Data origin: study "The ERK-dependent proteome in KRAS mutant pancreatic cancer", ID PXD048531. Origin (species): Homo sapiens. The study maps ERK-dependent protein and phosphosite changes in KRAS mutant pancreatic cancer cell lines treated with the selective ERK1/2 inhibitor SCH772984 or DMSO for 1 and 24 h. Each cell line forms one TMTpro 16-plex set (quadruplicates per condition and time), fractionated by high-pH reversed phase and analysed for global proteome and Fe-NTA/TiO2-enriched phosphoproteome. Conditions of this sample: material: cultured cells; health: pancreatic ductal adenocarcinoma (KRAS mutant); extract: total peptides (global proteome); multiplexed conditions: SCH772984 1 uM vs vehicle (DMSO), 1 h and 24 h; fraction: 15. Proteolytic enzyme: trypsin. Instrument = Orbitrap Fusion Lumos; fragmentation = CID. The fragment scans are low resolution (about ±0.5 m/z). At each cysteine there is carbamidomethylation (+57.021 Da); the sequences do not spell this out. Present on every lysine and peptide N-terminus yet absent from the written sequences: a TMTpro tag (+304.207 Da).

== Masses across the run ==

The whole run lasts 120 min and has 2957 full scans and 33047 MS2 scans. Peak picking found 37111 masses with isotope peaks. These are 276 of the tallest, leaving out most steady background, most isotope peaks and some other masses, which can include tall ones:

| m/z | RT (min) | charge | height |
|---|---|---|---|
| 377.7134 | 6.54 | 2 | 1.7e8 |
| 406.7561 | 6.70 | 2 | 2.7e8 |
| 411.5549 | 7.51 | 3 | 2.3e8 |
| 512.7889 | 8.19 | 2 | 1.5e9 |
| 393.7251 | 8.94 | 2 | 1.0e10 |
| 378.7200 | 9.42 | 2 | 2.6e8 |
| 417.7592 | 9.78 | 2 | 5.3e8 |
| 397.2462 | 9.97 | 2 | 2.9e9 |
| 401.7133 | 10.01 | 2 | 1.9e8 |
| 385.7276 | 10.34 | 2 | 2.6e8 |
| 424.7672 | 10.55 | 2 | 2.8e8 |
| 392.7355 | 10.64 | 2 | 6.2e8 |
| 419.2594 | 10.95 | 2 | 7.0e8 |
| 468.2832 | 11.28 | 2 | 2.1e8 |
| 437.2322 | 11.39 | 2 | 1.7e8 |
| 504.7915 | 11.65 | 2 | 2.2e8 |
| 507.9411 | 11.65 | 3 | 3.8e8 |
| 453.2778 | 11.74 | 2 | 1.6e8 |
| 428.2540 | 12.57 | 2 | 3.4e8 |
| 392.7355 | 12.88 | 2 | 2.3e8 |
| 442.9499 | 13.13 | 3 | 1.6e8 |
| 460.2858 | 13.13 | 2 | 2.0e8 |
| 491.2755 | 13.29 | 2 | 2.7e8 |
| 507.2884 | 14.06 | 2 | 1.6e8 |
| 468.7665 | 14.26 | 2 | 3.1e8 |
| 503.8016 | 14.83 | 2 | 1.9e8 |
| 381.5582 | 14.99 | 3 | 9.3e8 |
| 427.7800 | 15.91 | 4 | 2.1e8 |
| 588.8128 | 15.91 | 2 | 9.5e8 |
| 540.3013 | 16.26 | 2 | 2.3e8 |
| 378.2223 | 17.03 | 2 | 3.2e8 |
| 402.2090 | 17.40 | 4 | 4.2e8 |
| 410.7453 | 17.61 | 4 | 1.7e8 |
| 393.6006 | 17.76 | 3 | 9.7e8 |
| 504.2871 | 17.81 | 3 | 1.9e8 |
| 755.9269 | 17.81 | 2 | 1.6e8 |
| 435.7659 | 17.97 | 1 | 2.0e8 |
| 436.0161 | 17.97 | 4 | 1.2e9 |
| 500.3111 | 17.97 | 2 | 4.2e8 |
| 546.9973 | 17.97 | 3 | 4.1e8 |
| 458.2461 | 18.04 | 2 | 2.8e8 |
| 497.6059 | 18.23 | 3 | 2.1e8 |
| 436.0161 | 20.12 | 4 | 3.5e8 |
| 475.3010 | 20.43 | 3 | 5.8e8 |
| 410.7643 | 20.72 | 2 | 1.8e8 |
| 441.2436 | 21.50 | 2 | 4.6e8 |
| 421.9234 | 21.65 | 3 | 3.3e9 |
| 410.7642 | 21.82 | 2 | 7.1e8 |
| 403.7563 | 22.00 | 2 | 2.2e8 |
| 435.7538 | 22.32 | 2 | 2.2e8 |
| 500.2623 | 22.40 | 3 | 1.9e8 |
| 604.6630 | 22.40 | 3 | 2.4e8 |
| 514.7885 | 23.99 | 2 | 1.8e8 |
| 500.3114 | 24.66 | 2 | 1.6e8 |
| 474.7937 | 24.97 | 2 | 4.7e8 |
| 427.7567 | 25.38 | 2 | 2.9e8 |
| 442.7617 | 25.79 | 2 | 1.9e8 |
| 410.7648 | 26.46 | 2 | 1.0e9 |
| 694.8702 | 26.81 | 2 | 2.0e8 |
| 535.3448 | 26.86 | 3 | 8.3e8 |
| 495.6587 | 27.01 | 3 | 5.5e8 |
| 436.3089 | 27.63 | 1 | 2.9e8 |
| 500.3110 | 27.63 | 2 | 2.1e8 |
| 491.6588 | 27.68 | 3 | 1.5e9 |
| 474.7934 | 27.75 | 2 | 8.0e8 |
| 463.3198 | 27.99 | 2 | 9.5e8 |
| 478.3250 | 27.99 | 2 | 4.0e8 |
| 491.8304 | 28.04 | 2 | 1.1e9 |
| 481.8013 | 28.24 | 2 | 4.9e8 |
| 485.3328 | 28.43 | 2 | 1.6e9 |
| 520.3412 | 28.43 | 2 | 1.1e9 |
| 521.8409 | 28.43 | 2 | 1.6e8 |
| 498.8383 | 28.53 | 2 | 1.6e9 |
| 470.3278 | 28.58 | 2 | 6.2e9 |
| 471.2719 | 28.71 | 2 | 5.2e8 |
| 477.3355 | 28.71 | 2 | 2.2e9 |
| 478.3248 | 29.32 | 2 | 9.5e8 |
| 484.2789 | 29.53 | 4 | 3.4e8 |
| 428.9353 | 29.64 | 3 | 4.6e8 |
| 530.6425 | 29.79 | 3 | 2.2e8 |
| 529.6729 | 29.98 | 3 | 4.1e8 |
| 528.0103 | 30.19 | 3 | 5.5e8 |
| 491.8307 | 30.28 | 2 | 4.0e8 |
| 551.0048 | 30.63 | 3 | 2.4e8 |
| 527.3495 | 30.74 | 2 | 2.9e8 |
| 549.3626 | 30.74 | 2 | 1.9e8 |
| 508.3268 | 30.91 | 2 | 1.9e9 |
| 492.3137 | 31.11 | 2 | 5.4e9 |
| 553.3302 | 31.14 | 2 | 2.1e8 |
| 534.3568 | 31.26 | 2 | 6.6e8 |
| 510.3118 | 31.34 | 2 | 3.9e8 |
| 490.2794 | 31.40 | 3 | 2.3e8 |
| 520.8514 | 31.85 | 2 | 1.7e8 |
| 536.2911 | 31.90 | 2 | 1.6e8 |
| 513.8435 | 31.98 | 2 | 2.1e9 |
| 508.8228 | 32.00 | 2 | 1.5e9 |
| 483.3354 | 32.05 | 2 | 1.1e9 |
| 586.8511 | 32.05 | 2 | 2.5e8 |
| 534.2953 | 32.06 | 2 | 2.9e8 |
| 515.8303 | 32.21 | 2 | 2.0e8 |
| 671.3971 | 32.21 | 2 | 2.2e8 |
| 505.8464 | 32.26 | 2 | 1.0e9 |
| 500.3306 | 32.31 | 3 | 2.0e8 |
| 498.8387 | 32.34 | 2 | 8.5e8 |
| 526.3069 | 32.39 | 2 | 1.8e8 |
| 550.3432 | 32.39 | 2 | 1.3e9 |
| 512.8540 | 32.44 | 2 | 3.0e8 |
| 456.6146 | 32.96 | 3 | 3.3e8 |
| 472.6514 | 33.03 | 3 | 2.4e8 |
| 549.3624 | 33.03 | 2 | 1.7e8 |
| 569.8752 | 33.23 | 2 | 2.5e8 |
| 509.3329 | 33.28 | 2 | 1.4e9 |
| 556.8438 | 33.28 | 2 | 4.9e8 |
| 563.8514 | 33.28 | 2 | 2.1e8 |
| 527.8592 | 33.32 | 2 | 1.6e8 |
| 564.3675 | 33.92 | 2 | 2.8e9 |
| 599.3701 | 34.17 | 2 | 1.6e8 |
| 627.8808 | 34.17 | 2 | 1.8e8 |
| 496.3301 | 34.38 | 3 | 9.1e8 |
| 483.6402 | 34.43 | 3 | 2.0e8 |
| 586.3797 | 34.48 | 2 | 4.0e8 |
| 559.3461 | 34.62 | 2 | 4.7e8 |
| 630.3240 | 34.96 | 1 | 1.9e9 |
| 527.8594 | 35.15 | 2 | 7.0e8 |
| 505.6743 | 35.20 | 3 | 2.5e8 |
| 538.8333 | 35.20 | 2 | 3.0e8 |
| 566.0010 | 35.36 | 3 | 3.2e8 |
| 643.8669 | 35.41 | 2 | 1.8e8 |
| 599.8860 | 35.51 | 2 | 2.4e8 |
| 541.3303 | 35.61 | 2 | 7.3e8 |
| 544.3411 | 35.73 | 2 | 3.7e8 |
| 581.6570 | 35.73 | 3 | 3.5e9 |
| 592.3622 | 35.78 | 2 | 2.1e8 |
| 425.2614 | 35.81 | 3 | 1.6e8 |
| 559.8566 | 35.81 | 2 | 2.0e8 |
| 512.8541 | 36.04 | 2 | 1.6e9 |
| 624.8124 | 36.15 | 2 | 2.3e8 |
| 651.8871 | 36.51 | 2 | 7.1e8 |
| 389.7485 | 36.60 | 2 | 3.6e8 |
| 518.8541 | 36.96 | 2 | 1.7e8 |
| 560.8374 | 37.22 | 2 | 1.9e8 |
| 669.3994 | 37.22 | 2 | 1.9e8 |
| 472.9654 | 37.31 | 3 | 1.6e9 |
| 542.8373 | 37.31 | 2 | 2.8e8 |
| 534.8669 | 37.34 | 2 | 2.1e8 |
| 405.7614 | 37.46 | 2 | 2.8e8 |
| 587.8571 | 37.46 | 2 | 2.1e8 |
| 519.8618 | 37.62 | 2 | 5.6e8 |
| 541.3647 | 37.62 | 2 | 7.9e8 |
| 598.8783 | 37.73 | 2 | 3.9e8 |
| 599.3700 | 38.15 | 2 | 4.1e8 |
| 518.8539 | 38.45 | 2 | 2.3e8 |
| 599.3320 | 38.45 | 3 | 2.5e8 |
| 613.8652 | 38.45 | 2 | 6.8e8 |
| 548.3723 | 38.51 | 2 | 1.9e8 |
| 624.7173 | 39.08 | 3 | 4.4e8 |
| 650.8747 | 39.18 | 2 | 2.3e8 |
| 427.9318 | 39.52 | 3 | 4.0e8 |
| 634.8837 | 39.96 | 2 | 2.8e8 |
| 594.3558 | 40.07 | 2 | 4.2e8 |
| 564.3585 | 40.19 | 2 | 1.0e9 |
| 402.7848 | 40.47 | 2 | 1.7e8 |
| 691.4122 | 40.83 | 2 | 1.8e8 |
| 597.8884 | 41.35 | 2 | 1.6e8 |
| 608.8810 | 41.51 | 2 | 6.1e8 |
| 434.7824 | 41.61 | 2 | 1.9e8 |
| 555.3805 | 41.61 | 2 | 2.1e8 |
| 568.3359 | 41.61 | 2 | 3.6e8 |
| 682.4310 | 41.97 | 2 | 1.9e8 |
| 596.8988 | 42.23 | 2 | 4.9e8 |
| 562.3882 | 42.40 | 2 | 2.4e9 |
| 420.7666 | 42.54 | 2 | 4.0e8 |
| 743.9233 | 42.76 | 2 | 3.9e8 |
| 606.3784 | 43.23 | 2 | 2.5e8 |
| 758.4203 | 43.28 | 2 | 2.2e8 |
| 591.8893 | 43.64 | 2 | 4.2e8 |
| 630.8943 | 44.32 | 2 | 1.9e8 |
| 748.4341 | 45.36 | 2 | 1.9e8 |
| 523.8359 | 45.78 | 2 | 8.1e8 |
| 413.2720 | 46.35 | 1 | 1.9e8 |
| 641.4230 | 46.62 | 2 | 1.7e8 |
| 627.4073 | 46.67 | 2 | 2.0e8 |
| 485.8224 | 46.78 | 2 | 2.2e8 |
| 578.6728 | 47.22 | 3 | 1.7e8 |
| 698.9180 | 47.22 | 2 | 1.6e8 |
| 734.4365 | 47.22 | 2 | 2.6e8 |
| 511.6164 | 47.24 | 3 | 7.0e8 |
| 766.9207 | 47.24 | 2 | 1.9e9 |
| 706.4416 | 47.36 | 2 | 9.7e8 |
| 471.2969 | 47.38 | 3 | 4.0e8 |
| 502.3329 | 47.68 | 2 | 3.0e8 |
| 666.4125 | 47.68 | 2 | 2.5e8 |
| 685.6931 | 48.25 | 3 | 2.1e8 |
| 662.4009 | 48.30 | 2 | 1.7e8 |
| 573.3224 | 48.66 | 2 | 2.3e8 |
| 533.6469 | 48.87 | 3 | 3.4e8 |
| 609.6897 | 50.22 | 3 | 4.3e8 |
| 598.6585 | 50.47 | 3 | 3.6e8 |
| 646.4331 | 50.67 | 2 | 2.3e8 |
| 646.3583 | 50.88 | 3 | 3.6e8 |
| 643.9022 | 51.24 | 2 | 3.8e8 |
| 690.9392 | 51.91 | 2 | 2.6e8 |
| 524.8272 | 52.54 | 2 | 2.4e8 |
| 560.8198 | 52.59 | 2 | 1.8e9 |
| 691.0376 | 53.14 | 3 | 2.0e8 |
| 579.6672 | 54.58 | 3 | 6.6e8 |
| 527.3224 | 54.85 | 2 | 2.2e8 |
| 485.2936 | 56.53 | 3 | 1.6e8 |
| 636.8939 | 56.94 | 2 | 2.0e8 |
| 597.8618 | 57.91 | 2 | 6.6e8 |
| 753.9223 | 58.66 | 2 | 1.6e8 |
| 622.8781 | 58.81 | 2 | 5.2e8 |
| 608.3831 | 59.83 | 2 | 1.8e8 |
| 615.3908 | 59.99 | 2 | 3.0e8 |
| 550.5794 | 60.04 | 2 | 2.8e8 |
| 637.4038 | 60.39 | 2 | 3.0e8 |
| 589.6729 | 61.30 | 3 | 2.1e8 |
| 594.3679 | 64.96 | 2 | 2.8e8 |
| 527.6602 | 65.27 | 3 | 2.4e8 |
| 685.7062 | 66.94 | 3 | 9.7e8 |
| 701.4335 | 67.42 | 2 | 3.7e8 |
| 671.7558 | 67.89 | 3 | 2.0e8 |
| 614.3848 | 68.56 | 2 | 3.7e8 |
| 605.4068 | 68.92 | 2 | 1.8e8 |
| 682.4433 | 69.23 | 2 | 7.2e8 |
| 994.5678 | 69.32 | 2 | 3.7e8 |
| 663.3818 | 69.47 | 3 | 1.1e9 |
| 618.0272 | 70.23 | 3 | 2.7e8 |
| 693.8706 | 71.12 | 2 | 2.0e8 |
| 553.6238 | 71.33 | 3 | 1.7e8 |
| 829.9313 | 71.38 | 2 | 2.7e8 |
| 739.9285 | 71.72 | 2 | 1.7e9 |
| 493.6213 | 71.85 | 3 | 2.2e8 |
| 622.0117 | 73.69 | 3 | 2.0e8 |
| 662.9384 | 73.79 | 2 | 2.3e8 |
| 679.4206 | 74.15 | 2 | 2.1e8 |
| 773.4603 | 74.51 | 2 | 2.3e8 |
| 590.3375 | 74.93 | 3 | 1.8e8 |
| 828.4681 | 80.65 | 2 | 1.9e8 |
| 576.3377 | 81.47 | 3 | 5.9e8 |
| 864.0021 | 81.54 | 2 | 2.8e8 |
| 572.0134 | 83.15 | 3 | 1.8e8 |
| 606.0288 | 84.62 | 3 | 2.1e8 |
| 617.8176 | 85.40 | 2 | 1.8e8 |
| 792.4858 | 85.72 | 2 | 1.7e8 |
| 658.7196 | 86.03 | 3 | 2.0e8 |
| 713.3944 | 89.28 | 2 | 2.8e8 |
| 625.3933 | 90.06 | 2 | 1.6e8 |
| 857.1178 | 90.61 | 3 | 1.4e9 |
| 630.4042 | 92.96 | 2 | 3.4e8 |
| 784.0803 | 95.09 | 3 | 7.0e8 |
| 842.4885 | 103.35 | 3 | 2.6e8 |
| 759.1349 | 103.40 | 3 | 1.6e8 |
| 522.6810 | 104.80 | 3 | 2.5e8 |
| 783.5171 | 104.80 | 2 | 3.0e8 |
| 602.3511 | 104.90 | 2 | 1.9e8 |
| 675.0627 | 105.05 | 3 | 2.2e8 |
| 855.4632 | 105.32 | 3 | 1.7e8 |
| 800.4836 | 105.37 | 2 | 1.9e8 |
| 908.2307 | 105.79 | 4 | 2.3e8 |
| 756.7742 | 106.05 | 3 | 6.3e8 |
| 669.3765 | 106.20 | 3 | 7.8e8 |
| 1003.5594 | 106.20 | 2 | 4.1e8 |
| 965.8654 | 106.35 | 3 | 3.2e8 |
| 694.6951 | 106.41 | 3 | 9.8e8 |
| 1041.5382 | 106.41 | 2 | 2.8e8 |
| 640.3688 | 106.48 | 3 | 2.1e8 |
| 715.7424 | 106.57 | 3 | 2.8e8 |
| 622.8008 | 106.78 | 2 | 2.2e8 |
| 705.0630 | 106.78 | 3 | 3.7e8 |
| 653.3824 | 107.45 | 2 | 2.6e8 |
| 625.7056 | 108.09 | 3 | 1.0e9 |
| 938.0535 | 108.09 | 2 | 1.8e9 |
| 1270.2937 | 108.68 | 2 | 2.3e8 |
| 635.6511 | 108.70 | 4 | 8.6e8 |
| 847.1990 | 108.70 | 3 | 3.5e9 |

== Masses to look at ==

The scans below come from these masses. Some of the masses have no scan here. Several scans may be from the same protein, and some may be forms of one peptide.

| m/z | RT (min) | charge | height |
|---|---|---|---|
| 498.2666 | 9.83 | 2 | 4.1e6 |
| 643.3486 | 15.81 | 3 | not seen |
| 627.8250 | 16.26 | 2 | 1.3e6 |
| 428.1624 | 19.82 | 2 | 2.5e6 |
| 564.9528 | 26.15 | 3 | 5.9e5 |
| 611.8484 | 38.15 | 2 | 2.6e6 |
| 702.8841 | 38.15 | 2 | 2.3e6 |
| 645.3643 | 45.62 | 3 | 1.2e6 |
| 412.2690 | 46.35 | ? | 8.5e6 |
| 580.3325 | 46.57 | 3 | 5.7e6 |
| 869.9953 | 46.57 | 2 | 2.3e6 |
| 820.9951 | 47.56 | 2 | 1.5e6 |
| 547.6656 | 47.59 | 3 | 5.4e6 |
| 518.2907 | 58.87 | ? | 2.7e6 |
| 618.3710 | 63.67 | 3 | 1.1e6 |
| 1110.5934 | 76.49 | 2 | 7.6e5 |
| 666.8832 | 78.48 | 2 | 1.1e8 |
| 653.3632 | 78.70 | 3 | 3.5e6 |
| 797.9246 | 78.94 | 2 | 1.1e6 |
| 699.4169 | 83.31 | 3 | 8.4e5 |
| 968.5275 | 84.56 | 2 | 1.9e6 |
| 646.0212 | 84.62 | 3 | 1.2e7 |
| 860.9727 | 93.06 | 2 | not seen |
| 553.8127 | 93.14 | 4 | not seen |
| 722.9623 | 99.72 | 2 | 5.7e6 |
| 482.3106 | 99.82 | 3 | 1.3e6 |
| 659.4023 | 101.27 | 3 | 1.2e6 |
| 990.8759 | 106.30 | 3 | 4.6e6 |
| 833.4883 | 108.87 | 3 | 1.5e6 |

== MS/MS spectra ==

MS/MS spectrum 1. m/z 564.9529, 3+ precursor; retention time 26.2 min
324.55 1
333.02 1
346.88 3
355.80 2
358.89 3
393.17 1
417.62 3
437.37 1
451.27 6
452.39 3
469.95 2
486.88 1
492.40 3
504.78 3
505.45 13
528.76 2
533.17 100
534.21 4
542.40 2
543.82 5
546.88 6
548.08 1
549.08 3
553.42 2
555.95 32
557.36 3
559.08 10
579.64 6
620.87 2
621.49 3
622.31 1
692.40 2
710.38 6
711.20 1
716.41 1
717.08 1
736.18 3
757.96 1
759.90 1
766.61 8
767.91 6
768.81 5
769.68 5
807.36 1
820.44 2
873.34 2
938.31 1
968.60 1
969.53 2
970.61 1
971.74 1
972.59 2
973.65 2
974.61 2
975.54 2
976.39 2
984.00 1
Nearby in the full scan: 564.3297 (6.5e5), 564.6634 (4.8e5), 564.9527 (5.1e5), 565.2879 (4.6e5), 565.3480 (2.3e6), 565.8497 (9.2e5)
Labelled peaks: 542.40 -> y4, 710.38 -> y6, 873.34 -> y7, 820.44 -> b4, 559.08 -> prec-H2O^3, 711.20 -> y6 13C
Peptide call: CNIQYPATEHR (confidence 90%)
Source protein: Centrosomal protein of 55 kDa (CEP55, Q53EZ4)

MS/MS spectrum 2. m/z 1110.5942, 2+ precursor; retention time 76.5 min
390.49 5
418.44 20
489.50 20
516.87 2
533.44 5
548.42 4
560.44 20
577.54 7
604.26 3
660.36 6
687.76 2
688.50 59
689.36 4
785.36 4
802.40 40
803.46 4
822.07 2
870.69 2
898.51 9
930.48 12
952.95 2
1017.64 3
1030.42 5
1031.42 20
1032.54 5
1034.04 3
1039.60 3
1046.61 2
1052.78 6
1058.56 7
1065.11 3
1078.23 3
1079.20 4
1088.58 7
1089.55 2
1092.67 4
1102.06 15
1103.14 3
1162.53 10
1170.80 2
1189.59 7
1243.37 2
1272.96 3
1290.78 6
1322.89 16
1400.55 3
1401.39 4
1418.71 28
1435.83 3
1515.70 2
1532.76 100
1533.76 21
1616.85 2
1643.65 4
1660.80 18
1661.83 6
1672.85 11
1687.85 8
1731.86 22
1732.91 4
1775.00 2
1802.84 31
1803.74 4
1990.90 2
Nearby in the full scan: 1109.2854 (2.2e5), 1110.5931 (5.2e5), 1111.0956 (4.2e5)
Labelled peaks: 533.44 -> y5, 604.26 -> y6, 802.40 -> y8, 930.48 -> y9, 1031.42 -> y10, 1162.53 -> y11, 1532.76 -> y14, 1660.80 -> y15, 1731.86 -> y16, 1802.84 -> y17, 418.44 -> b1, 489.50 -> b2, 560.44 -> b3, 688.50 -> b4, 898.51 -> b6, 1058.56 -> b7, 1189.59 -> b8, 1290.78 -> b9, 1418.71 -> b10, 1616.85 -> b12, 1687.85 -> b13, 1775.00 -> b14, 660.36 -> a4, 870.69 -> a6, 689.36 -> b4 13C, 803.46 -> y8 13C, 1032.54 -> y10 13C, 1533.76 -> y14 13C, 1661.83 -> y15 13C, 1732.91 -> y16 13C, 1803.74 -> y17 13C
Peptide call: LAAQPLCMTQPTASGTLR (confidence 99%)
Source protein: Rhotekin (RTKN, Q9BST9)

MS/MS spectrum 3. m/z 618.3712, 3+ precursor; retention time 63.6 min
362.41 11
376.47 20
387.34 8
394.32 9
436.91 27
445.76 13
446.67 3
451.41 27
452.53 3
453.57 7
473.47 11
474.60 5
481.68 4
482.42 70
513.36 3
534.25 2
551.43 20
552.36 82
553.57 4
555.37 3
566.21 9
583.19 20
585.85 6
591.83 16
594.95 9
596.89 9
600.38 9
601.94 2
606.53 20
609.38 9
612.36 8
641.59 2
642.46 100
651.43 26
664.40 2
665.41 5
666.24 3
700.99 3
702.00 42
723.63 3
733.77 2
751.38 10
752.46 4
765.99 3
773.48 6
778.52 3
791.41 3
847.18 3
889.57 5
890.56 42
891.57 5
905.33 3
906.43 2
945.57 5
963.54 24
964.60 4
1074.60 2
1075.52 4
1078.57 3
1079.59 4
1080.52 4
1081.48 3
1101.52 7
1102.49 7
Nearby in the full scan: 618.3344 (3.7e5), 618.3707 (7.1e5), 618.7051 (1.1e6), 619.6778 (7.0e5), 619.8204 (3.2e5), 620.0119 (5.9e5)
Labelled peaks: 451.41 -> y1, 552.36 -> y2, 665.41 -> y3, 963.54 -> y7, 482.42 -> y7^2, 362.41 -> b1, 890.56 -> b7, 445.76 -> b7^2, 1101.52 -> b10, 551.43 -> b10^2, 702.00 -> b13^2, 473.47 -> y7-H2O^2, 773.48 -> b6-H2O, 436.91 -> b7-H2O^2, 642.46 -> b12-H2O^2, 594.95 -> b11^2 or y10-H2O^2, 651.43 -> b12^2 or y11-H2O^2, 612.36 -> prec-H2O^3, 452.53 -> y1 13C, 891.57 -> b7 13C, 964.60 -> y7 13C
Peptide call: GTALGSVPGGSITK (confidence 99%)
Source protein: Nuclear receptor corepressor 2 (NCOR2, Q9Y618)

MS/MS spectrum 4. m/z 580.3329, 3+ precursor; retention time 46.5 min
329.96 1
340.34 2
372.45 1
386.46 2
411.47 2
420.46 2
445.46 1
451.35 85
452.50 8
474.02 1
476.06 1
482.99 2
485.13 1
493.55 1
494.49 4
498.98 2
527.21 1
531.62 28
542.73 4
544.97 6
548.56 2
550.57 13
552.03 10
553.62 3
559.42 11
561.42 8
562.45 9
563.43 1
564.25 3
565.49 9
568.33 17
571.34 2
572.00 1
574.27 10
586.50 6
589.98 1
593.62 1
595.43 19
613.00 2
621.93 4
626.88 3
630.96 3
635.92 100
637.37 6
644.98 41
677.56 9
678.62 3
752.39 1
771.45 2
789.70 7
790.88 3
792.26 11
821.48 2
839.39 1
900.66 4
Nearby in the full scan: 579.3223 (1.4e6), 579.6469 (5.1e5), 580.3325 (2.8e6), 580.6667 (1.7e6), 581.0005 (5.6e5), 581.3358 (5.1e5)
Labelled peaks: 451.35 -> y1, 550.57 -> y2, 637.37 -> y3, 420.46 -> y5^2, 561.42 -> b3, 386.46 -> b5^2, 900.66 -> b6, 494.49 -> b7^2, 552.03 -> b8^2, 595.43 -> b9^2, 644.98 -> b10^2, 586.50 -> b9-H2O^2, 635.92 -> b10-H2O^2, 452.50 -> y1 13C
Peptide call: AGQPLESDSVK (confidence 99%)
Source protein: TBC1 domain family member 24 (TBC1D24, Q9ULP9)

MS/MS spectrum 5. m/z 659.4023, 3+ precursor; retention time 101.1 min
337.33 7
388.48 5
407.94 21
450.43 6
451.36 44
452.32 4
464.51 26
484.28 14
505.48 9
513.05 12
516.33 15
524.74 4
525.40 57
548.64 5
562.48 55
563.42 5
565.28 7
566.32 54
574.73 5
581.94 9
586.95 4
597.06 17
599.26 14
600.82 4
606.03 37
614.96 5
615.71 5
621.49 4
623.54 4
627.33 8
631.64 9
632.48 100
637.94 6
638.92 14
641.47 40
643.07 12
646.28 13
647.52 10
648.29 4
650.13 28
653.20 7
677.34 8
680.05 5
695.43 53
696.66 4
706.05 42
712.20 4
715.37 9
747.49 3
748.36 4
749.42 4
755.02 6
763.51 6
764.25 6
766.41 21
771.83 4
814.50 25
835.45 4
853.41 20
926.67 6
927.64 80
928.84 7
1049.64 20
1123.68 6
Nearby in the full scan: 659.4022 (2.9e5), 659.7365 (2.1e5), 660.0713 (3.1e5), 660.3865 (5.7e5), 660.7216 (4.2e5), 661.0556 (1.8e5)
Labelled peaks: 451.36 -> y1, 566.32 -> y2, 695.43 -> y3, 766.41 -> y4, 853.41 -> y5, 1049.64 -> y7, 525.40 -> y7^2, 581.94 -> y8^2, 631.64 -> y9^2, 505.48 -> b2, 715.37 -> b4, 814.50 -> b5, 407.94 -> b5^2, 927.64 -> b6, 464.51 -> b6^2, 513.05 -> b7^2, 1123.68 -> b8, 562.48 -> b8^2, 606.03 -> b9^2, 641.47 -> b10^2, 706.05 -> b11^2, 763.51 -> b12^2, 677.34 -> y3-H2O, 748.36 -> y4-H2O, 835.45 -> y5-H2O, 516.33 -> y7-H2O^2, 597.06 -> b9-H2O^2, 632.48 -> b10-H2O^2, 452.32 -> y1 13C, 928.84 -> b6 13C
Peptide call: SIPIVLPVSAEDK (confidence 99%)
Source protein: Bifunctional 3'-phosphoadenosine 5'-phosphosulfate synthase 2 (PAPSS2, O95340)

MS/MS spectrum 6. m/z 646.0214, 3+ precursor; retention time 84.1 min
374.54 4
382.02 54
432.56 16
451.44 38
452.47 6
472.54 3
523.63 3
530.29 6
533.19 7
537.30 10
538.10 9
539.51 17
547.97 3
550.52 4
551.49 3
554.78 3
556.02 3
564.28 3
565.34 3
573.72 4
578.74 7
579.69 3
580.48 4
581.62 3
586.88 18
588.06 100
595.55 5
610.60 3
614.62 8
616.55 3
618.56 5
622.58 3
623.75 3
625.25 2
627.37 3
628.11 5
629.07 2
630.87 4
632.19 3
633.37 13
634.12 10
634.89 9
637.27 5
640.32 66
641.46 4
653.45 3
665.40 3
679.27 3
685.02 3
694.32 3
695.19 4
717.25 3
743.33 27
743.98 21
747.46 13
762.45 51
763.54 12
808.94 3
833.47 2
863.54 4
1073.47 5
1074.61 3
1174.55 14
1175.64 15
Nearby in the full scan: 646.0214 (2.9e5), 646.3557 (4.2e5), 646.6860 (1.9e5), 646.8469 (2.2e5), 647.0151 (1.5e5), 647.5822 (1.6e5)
Labelled peaks: 451.44 -> y1, 550.52 -> y2, 665.40 -> y3, 762.45 -> y4, 382.02 -> y4^2, 863.54 -> y5, 432.56 -> y5^2, 614.62 -> y8^2, 1073.47 -> b7, 537.30 -> b7^2, 1174.55 -> b8, 588.06 -> b8^2, 743.33 -> b11^2 or y11^2, 640.32 -> prec-H2O^3, 452.47 -> y1 13C, 763.54 -> y4 13C, 1074.61 -> b7 13C
Peptide call: FVASCGFTPDVK (confidence 99%)
Source protein: Transducin beta-like protein 2 (TBL2, Q9Y4P3)

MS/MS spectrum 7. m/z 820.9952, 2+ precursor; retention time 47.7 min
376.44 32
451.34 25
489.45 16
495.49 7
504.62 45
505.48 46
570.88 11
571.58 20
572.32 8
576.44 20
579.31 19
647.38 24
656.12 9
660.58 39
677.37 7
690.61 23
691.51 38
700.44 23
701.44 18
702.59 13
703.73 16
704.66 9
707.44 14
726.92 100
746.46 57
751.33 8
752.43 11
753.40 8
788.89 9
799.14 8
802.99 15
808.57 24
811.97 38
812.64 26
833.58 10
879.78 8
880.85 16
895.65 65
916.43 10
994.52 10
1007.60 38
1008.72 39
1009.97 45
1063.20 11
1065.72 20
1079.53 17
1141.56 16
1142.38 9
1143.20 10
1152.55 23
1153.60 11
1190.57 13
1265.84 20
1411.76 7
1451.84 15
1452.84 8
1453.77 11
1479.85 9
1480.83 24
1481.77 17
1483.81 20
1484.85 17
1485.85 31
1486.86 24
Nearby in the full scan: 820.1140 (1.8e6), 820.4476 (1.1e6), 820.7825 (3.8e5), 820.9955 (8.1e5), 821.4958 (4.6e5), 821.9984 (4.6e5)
Labelled peaks: 451.34 -> y1, 579.31 -> y2, 707.44 -> y3, 808.57 -> y4, 895.65 -> y5, 994.52 -> y6, 1065.72 -> y7, 1152.55 -> y8, 1265.84 -> y9, 376.44 -> b1, 489.45 -> b2, 576.44 -> b3, 647.38 -> b4, 746.46 -> b5, 833.58 -> b6, 1190.57 -> b9, 811.97 -> prec-H2O^2, 1153.60 -> y8 13C
Peptide call: ALSAVSTQQK (confidence 99%)
Source protein: Golgin subfamily A member 2 (GOLGA2, Q08379)

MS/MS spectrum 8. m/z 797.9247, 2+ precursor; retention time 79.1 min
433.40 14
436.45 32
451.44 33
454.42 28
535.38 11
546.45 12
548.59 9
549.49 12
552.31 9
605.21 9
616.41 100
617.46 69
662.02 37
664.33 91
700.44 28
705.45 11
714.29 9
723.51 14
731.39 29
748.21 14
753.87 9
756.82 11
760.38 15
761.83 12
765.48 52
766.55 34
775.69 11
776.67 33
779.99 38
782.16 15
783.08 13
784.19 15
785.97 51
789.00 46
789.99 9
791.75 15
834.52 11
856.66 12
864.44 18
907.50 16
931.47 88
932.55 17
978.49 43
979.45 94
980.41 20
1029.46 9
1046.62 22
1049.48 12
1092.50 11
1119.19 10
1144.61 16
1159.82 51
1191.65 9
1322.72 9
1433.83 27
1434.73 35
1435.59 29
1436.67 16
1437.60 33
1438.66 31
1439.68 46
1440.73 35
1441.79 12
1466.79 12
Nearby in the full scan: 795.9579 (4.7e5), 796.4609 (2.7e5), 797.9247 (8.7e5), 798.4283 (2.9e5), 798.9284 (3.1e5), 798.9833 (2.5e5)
Labelled peaks: 616.41 -> y6, 731.39 -> y7, 931.47 -> y9, 1046.62 -> y10, 664.33 -> b3, 864.44 -> b5, 979.45 -> b6, 1092.50 -> b7, 1191.65 -> b8, 1029.46 -> y10-NH3, 789.00 -> prec-H2O^2, 932.55 -> y9 13C, 980.41 -> b6 13C
Peptide call: MLDAEDIVGTAR (confidence 99%)
Source protein: Alpha-actinin-1 (ACTN1, P12814)

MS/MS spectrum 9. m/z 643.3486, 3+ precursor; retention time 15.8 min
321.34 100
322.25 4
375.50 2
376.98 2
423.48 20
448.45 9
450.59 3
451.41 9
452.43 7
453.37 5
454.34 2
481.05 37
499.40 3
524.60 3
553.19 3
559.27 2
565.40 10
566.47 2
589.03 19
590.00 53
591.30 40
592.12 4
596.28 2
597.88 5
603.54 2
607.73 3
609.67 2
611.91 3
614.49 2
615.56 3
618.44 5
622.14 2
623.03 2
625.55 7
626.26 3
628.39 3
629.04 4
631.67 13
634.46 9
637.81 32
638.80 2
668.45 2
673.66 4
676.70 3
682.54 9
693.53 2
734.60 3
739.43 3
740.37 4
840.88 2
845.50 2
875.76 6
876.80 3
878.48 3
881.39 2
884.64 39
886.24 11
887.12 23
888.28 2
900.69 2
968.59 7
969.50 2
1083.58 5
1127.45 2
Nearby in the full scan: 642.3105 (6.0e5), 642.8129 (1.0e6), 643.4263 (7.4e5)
Labelled peaks: 451.41 -> y1, 565.40 -> y2, 693.53 -> y3, 881.39 -> y5, 968.59 -> y6, 1083.58 -> y7, 734.60 -> y11^2, 845.50 -> b5, 423.48 -> b5^2, 481.05 -> b6^2, 618.44 -> b9^2, 682.54 -> b10^2, 739.43 -> b11^2, 637.81 -> prec-H2O^3, 566.47 -> y2 13C, 969.50 -> y6 13C
Peptide call: RPATDDSSTQNK (confidence 99%)
Source protein: Cyclin-dependent kinase inhibitor 1B (CDKN1B, P46527)

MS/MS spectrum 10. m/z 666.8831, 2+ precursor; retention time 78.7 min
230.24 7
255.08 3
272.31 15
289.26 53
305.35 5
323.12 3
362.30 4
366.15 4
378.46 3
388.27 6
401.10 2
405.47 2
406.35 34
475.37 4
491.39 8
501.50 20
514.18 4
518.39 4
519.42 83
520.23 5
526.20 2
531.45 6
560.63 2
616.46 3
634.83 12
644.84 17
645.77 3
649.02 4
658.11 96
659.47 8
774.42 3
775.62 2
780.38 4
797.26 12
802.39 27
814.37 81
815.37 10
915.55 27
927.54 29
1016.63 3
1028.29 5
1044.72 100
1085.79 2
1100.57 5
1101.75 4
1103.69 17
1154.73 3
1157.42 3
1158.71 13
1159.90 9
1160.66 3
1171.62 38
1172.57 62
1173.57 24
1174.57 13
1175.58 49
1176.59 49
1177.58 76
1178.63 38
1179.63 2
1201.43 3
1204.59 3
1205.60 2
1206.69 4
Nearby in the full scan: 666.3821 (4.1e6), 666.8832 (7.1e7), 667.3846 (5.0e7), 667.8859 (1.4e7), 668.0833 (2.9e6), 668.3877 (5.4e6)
Labelled peaks: 289.26 -> y2, 531.45 -> y4, 814.37 -> y6, 927.54 -> y7, 406.35 -> b1, 519.42 -> b2, 616.46 -> b3, 802.39 -> b4, 915.55 -> b5, 1044.72 -> b6, 1158.71 -> b7, 501.50 -> b2-H2O, 378.46 -> a1, 491.39 -> a2, 1016.63 -> a6, 658.11 -> prec-H2O^2, 520.23 -> b2 13C, 815.37 -> y6 13C, 1159.90 -> b7 13C
Peptide call: TIPWLENR (confidence 99%)
Source protein: Alpha-actinin-1 (ACTN1, P12814) (or a close relative)

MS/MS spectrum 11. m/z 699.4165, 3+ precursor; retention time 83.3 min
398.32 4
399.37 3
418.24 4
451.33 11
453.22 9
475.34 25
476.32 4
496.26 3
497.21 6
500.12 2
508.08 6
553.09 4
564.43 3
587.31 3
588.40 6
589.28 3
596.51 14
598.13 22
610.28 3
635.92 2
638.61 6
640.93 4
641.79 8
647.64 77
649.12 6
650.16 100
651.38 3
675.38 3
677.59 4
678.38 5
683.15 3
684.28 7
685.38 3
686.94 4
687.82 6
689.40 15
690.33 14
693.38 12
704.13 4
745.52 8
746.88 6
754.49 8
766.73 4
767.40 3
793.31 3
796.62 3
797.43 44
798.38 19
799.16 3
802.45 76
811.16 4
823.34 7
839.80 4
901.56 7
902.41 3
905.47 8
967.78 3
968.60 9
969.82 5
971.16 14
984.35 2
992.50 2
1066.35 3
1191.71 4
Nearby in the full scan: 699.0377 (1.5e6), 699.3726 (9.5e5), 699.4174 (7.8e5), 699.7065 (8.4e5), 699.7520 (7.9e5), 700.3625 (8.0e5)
Labelled peaks: 451.33 -> y1, 564.43 -> y2, 693.38 -> y3, 905.47 -> y5, 453.22 -> y5^2, 992.50 -> y6, 1191.71 -> b8, 596.51 -> b8^2, 675.38 -> y3-H2O
Peptide call: RVQFGVLSPDELK (confidence 90%)
Source protein: DNA-directed RNA polymerase II subunit RPB1 (POLR2A, P24928)

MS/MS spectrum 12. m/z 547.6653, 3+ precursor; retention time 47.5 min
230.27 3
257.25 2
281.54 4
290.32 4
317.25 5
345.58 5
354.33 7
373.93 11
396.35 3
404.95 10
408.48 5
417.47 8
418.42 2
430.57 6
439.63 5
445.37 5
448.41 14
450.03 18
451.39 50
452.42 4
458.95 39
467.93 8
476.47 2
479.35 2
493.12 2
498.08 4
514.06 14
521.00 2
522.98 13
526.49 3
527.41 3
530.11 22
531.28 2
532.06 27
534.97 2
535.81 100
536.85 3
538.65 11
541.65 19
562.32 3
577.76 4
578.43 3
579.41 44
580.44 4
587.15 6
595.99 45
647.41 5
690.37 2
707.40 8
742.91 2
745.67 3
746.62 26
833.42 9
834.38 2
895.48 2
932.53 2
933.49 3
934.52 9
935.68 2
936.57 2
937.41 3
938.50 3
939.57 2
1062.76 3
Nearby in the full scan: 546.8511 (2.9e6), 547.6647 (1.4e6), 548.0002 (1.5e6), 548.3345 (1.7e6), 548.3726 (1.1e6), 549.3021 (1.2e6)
The same neutral mass as scan 7, in a different charge state and at about the same time. Shared peaks include scan 7's b4, b5, b6, y1, y2, y3 and y5.
Labelled peaks: 451.39 -> y1, 579.41 -> y2, 290.32 -> y2^2, 707.40 -> y3, 354.33 -> y3^2, 404.95 -> y4^2, 895.48 -> y5, 448.41 -> y5^2, 647.41 -> b4, 746.62 -> b5, 373.93 -> b5^2, 833.42 -> b6, 417.47 -> b6^2, 934.52 -> b7, 467.93 -> b7^2, 1062.76 -> b8, 532.06 -> b8^2, 595.99 -> b9^2, 562.32 -> y2-NH3, 690.37 -> y3-NH3, 458.95 -> b7-H2O^2, 522.98 -> b8-H2O^2, 541.65 -> prec-H2O^3, 452.42 -> y1 13C, 580.44 -> y2 13C, 834.38 -> b6 13C, 935.68 -> b7 13C
Peptide call: ALSAVSTQQK (confidence 99%)
Source protein: Golgin subfamily A member 2 (GOLGA2, Q08379)

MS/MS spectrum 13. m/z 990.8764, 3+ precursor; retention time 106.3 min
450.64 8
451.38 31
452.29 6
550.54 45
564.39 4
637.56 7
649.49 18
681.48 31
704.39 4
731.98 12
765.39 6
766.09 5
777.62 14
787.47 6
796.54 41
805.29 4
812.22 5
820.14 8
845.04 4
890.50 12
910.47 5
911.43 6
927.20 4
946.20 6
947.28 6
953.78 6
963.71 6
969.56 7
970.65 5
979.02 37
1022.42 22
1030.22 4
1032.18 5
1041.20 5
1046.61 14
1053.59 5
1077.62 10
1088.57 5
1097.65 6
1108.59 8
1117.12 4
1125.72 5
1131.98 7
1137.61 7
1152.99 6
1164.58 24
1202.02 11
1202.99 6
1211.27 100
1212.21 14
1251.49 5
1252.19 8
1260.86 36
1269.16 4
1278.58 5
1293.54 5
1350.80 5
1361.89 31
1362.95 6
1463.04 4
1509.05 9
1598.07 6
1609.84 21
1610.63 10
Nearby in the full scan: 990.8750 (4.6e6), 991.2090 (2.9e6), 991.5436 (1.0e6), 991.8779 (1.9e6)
Labelled peaks: 451.38 -> y1, 550.54 -> y2, 649.49 -> y3, 777.62 -> y4, 890.50 -> y5, 1046.61 -> y7, 1361.89 -> y10, 681.48 -> y10^2, 1463.04 -> y11, 731.98 -> y11^2, 1077.62 -> b7, 1164.58 -> b8, 1293.54 -> b9, 1350.80 -> b10, 704.39 -> b11^2, 1509.05 -> b12, 1609.84 -> b13, 1041.20 -> b18^2, 1097.65 -> b19^2, 1211.27 -> b21^2, 1260.86 -> b22^2, 796.54 -> b13-H2O^2, 845.04 -> b14-H2O^2, 1202.02 -> b21-H2O^2, 452.29 -> y1 13C, 1362.95 -> y10 13C
Peptide call: IELCSGLSEGGTTPSMGVLQVVK (confidence 99%)
Source protein: Copper homeostasis protein cutC homolog (CUTC, Q9NTM9)

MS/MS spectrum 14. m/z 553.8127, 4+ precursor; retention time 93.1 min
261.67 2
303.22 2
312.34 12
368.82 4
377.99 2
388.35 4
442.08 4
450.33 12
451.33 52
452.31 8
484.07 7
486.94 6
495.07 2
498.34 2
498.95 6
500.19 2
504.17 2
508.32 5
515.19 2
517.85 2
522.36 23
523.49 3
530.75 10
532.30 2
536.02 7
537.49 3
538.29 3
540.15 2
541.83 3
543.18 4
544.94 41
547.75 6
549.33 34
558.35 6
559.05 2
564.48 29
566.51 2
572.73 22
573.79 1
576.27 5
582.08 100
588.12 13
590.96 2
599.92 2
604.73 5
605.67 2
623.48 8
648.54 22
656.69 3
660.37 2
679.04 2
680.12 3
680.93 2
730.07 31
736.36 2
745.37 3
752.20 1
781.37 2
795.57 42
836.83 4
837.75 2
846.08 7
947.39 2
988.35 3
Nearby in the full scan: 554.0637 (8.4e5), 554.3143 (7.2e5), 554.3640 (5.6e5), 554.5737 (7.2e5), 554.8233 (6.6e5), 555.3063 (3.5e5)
Labelled peaks: 451.33 -> y1, 522.36 -> y2, 623.48 -> y3, 312.34 -> y3^2, 745.37 -> b4, 498.95 -> b6^2, 590.96 -> b8^2, 648.54 -> b9^2, 730.07 -> b10^2, 795.57 -> b11^2, 846.08 -> b12^2, 736.36 -> y4-H2O, 582.08 -> b8-H2O^2, 549.33 -> prec-H2O^4, 452.31 -> y1 13C, 523.49 -> y2 13C
Peptide call: LIVDHNIADYMTAK (confidence 99%)
Source protein: Pre-mRNA-processing-splicing factor 8 (PRPF8, Q6P2Q9)

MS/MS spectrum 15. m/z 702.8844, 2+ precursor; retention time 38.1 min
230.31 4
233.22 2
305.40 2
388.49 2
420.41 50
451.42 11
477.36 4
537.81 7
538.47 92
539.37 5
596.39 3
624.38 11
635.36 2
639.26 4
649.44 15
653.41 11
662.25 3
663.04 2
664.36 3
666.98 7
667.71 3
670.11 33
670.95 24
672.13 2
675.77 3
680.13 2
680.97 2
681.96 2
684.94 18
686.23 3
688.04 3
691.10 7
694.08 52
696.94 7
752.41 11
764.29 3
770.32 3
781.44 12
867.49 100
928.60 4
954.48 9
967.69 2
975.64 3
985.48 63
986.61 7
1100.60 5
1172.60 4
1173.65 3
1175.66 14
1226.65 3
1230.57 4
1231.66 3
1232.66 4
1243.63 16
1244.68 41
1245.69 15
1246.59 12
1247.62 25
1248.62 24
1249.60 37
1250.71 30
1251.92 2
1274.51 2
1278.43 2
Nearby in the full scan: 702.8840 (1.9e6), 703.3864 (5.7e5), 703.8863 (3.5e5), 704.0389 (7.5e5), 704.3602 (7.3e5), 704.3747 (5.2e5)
Labelled peaks: 451.42 -> y1, 538.47 -> y2, 653.41 -> y3, 781.44 -> y4, 928.60 -> y5, 985.48 -> y6, 420.41 -> b1, 477.36 -> b2, 624.38 -> b3, 752.41 -> b4, 867.49 -> b5, 954.48 -> b6, 635.36 -> y3-H2O, 967.69 -> y6-H2O, 596.39 -> a3, 694.08 -> prec-H2O^2, 539.37 -> y2 13C, 986.61 -> y6 13C
Peptide call: DGFQDSK (confidence 99%)
Source protein: Serine/threonine-protein kinase SIK3 (SIK3, Q9Y2K2)

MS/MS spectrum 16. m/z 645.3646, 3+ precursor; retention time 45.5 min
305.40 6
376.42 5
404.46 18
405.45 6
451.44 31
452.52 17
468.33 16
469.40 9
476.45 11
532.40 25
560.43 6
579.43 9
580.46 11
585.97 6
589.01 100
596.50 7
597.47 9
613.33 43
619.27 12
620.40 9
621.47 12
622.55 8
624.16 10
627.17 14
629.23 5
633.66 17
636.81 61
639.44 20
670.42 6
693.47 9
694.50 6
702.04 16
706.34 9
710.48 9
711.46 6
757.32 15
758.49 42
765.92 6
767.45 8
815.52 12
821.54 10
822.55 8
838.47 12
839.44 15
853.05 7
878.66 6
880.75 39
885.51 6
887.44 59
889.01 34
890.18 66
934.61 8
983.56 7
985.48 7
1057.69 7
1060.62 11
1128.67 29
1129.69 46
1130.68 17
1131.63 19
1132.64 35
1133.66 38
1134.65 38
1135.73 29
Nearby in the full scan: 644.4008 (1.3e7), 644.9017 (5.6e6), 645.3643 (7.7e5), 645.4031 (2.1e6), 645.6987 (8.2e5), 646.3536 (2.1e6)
Labelled peaks: 476.45 -> y8^2, 560.43 -> y10^2, 589.01 -> y11^2, 702.04 -> y13^2, 765.92 -> y14^2, 404.46 -> b1, 532.40 -> b2, 758.49 -> b4, 815.52 -> b5, 983.56 -> b7, 880.75 -> b14^2, 376.42 -> a1, 639.44 -> prec-H2O^3, 405.45 -> b1 13C
Peptide call: VQPEGPAPSLPRPER (confidence 99%)
Source protein: Cyclic AMP-dependent transcription factor ATF-6 beta (ATF6B, Q99941)

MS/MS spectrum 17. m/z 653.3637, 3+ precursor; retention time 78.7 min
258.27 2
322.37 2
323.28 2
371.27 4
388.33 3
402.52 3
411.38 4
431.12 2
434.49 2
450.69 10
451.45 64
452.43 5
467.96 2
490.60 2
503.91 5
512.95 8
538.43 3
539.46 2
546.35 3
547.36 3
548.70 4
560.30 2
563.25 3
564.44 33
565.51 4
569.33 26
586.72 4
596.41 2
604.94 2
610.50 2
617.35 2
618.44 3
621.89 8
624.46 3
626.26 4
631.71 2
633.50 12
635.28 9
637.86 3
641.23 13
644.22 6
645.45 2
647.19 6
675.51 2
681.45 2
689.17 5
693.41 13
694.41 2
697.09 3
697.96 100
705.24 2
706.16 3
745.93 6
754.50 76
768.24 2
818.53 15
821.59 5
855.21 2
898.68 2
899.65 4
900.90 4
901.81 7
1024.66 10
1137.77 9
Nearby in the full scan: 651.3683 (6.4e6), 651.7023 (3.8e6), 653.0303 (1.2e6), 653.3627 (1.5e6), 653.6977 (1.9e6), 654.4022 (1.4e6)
Labelled peaks: 451.45 -> y1, 564.44 -> y2, 693.41 -> y3, 821.59 -> y4, 411.38 -> y4^2, 1024.66 -> b6, 512.95 -> b6^2, 1137.77 -> b7, 569.33 -> b7^2, 633.50 -> b8^2, 697.96 -> b9^2, 754.50 -> b10^2, 675.51 -> y3-H2O, 452.43 -> y1 13C, 565.51 -> y2 13C, 694.41 -> y3 13C
Peptide call: ELSCTELQELK (confidence 99%)
Source protein: TBC1 domain family member 24 (TBC1D24, Q9ULP9)

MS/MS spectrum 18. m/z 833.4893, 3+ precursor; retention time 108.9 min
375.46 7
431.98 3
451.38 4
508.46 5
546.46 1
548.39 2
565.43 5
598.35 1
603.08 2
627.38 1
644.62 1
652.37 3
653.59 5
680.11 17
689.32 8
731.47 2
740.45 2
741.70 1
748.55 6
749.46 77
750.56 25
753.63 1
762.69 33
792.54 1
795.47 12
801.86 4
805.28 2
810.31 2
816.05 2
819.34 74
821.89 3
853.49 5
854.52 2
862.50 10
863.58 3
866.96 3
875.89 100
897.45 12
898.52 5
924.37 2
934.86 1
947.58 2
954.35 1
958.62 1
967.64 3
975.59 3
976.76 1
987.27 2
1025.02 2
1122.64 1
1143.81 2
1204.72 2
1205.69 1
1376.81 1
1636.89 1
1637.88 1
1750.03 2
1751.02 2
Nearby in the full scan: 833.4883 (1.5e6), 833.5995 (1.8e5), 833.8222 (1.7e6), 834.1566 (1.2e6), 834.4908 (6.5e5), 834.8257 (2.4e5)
Labelled peaks: 451.38 -> y1, 508.46 -> y2, 565.43 -> y3, 652.37 -> y4, 749.46 -> y5, 375.46 -> y5^2, 862.50 -> y6, 431.98 -> y6^2, 975.59 -> y7, 1122.64 -> y8, 897.45 -> b5, 1204.72 -> b8, 653.59 -> b9^2, 1376.81 -> b10, 689.32 -> b10^2, 762.69 -> b11^2, 1636.89 -> b12, 819.34 -> b12^2, 1750.03 -> b13, 875.89 -> b13^2, 967.64 -> b15^2, 731.47 -> y5-H2O, 680.11 -> b10-H2O^2, 750.56 -> y5 13C, 863.58 -> y6 13C, 898.52 -> b5 13C, 976.76 -> y7 13C, 1205.69 -> b8 13C, 1637.88 -> b12 13C, 1751.02 -> b13 13C
Peptide call: YTSQLPPLTAFILPSGGK (confidence 99%)
Source protein: Corrinoid adenosyltransferase MMAB (MMAB, Q96EY8)

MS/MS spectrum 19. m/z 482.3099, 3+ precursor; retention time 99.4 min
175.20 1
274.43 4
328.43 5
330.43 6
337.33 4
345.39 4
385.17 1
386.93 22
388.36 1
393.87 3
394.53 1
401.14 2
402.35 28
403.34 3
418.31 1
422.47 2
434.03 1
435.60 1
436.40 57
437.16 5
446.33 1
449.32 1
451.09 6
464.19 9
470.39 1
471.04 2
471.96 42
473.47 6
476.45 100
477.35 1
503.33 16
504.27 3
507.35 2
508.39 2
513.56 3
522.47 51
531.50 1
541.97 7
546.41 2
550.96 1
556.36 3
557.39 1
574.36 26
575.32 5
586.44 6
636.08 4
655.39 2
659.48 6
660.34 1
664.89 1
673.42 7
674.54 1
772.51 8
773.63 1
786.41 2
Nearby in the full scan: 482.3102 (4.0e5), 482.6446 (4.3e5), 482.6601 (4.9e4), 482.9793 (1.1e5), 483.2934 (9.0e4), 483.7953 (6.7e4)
Labelled peaks: 345.39 -> y3, 402.35 -> y4, 503.33 -> y5, 574.36 -> y6, 673.42 -> y7, 337.33 -> y7^2, 786.41 -> y8, 393.87 -> y8^2, 659.48 -> b3, 772.51 -> b4, 386.93 -> b4^2, 436.40 -> b5^2, 471.96 -> b6^2, 522.47 -> b7^2, 586.44 -> b9^2, 636.08 -> b10^2, 556.36 -> y6-H2O, 655.39 -> y7-H2O, 541.97 -> b8-H2O^2, 476.45 -> prec-H2O^3, 403.34 -> y4 13C, 504.27 -> y5 13C, 557.39 -> y6-H2O 13C, 575.32 -> y6 13C, 660.34 -> b3 13C, 674.54 -> y7 13C, 773.63 -> b4 13C
Peptide call: ILQLVATGAVR (confidence 99%)
Source protein: Glutamine--tRNA ligase (QARS1, P47897)

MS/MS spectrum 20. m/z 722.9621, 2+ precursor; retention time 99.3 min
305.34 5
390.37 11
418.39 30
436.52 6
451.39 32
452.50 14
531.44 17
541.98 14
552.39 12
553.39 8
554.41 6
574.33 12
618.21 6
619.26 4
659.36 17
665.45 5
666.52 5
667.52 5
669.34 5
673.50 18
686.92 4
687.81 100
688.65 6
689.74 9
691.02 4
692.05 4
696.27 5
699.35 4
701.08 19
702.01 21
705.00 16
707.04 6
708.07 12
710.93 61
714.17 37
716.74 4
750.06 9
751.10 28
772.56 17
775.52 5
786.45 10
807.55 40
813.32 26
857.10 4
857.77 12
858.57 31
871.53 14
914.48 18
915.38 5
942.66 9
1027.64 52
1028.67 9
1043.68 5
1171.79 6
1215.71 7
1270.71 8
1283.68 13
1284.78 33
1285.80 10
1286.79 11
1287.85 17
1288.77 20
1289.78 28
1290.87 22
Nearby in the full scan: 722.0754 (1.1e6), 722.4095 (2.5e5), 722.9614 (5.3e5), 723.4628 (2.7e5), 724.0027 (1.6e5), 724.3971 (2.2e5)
Same neutral mass as scan 19, in a different charge state and at about the same time. The peaks in common include that scan's b3, b4, y6, y7 and y8.
Labelled peaks: 574.33 -> y6, 673.50 -> y7, 786.45 -> y8, 914.48 -> y9, 1027.64 -> y10, 418.39 -> b1, 531.44 -> b2, 659.36 -> b3, 772.56 -> b4, 871.53 -> b5, 942.66 -> b6, 1043.68 -> b7, 1171.79 -> b9, 1270.71 -> b10, 390.37 -> a1, 714.17 -> prec-H2O^2, 915.38 -> y9 13C, 1028.67 -> y10 13C
Peptide call: ILQLVATGAVR (confidence 99%)
Source protein: Glutamine--tRNA ligase (QARS1, P47897)

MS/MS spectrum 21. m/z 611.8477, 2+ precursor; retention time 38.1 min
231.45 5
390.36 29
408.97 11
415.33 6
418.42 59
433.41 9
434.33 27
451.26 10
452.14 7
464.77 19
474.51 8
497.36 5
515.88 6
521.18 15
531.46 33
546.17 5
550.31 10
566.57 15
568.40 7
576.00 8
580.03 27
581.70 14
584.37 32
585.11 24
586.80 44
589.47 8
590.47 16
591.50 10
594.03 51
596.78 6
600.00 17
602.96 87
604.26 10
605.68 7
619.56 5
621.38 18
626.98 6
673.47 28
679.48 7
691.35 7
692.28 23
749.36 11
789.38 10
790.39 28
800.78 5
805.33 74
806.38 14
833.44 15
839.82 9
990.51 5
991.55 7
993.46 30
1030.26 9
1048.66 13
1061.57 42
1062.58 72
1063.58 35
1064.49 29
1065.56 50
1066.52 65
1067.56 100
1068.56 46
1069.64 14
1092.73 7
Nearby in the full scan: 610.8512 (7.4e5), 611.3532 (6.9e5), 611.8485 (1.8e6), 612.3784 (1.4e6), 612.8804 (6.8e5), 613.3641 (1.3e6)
Labelled peaks: 550.31 -> y4, 621.38 -> y5, 692.28 -> y6, 805.33 -> y7, 418.42 -> b1, 531.46 -> b2, 673.47 -> b4, 833.44 -> b5, 1048.66 -> b7, 604.26 -> y5-NH3, 584.37 -> b3-H2O, 390.36 -> y3 or a1, 602.96 -> prec-H2O^2, 806.38 -> y7 13C
Peptide call: LLAACSQR (confidence 90%)
Source protein: Rhotekin (RTKN, Q9BST9)

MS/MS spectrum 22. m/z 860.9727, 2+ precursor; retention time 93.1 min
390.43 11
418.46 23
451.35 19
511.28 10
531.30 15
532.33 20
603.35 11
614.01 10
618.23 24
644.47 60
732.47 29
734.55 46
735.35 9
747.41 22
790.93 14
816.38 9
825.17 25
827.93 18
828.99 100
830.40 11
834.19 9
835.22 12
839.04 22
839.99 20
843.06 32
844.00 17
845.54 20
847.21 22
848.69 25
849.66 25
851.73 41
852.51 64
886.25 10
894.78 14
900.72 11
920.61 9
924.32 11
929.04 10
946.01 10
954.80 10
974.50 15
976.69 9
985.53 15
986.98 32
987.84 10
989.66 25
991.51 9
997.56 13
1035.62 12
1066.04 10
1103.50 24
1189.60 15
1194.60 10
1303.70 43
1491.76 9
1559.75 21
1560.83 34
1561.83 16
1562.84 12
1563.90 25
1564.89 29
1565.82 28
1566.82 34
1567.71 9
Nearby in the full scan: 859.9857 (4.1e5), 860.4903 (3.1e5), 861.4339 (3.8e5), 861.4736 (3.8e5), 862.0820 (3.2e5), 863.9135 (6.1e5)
Labelled peaks: 618.23 -> y6, 747.41 -> y7, 989.66 -> y9, 1189.60 -> y11, 1303.70 -> y12, 418.46 -> b1, 532.33 -> b2, 603.35 -> b3, 732.47 -> b4, 845.54 -> b5, 974.50 -> b6, 1103.50 -> b7, 390.43 -> a1, 851.73 -> prec-H2O^2
Peptide call: LNAEIEELTASAR (confidence 99%)
Source protein: PRELI domain containing protein 3B (PRELID3B, Q9Y3B1)

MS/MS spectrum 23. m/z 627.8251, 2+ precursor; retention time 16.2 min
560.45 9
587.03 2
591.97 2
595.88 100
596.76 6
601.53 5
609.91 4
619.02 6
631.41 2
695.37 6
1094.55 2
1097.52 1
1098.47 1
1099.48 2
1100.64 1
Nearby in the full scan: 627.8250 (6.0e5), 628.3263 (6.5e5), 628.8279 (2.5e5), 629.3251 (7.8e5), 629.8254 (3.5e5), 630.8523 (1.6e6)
Labelled peaks: 560.45 -> y5, 695.37 -> b3, 619.02 -> prec-H2O^2
Peptide call: QM(ox)DLNTGR (confidence 60%)
Source protein: Ribosome biogenesis protein BMS1 homolog (BMS1, Q14692), if the peptide is right

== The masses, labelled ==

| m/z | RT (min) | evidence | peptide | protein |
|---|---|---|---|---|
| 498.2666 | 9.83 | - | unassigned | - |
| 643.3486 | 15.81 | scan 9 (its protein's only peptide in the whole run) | RPATDDSSTQNK | CDKN1B (rests on one peptide) |
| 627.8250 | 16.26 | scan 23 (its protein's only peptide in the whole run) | QM(ox)DLNTGR (uncertain) | BMS1, if the peptide is right (rests on one peptide) |
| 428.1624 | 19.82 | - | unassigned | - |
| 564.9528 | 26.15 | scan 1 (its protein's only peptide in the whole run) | CNIQYPATEHR | CEP55 (rests on one peptide) |
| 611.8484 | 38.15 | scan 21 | LLAACSQR | RTKN |
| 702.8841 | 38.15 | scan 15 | DGFQDSK | SIK3 |
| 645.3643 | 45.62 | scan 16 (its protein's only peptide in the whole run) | VQPEGPAPSLPRPER | ATF6B (rests on one peptide) |
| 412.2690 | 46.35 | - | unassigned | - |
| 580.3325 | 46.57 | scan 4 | AGQPLESDSVK | TBC1D24 |
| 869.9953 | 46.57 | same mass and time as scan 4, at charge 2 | AGQPLESDSVK | TBC1D24 |
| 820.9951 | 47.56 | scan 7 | ALSAVSTQQK | GOLGA2 |
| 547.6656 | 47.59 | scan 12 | ALSAVSTQQK | GOLGA2 |
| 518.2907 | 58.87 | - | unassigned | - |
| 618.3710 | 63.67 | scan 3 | GTALGSVPGGSITK | NCOR2 |
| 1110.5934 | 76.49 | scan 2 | LAAQPLCMTQPTASGTLR | RTKN |
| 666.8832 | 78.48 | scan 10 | TIPWLENR | ACTN1 (or a close relative) |
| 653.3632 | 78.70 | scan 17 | ELSCTELQELK | TBC1D24 |
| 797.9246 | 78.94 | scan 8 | MLDAEDIVGTAR | ACTN1 |
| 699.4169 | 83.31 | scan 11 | RVQFGVLSPDELK | POLR2A |
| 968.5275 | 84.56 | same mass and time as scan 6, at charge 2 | FVASCGFTPDVK | TBL2 |
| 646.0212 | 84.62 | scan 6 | FVASCGFTPDVK | TBL2 |
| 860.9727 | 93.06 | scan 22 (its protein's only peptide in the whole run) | LNAEIEELTASAR | PRELID3B (rests on one peptide) |
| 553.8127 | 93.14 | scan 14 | LIVDHNIADYMTAK | PRPF8 |
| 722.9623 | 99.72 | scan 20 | ILQLVATGAVR | QARS1 |
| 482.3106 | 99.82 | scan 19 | ILQLVATGAVR | QARS1 |
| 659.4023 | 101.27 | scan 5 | SIPIVLPVSAEDK | PAPSS2 |
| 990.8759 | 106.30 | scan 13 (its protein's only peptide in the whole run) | IELCSGLSEGGTTPSMGVLQVVK | CUTC (rests on one peptide) |
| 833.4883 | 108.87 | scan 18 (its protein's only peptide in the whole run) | YTSQLPPLTAFILPSGGK | MMAB (rests on one peptide) |

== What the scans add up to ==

- Scans 2 and 21: 2 peptides of Rhotekin (RTKN, Q9BST9). These scans cover residues 58-65 and 300-317 of its 563 residues.
- Scans 4 and 17: 2 peptides of TBC1 domain family member 24 (TBC1D24, Q9ULP9). These scans cover residues 26-36 and 256-266 of its 559 residues.
- Scans 8 and 10: 2 peptides of Alpha-actinin-1 (ACTN1, P12814). These scans cover residues 221-232 and 293-300 of its 892 residues. 1 of the peptides could also come from a close relative.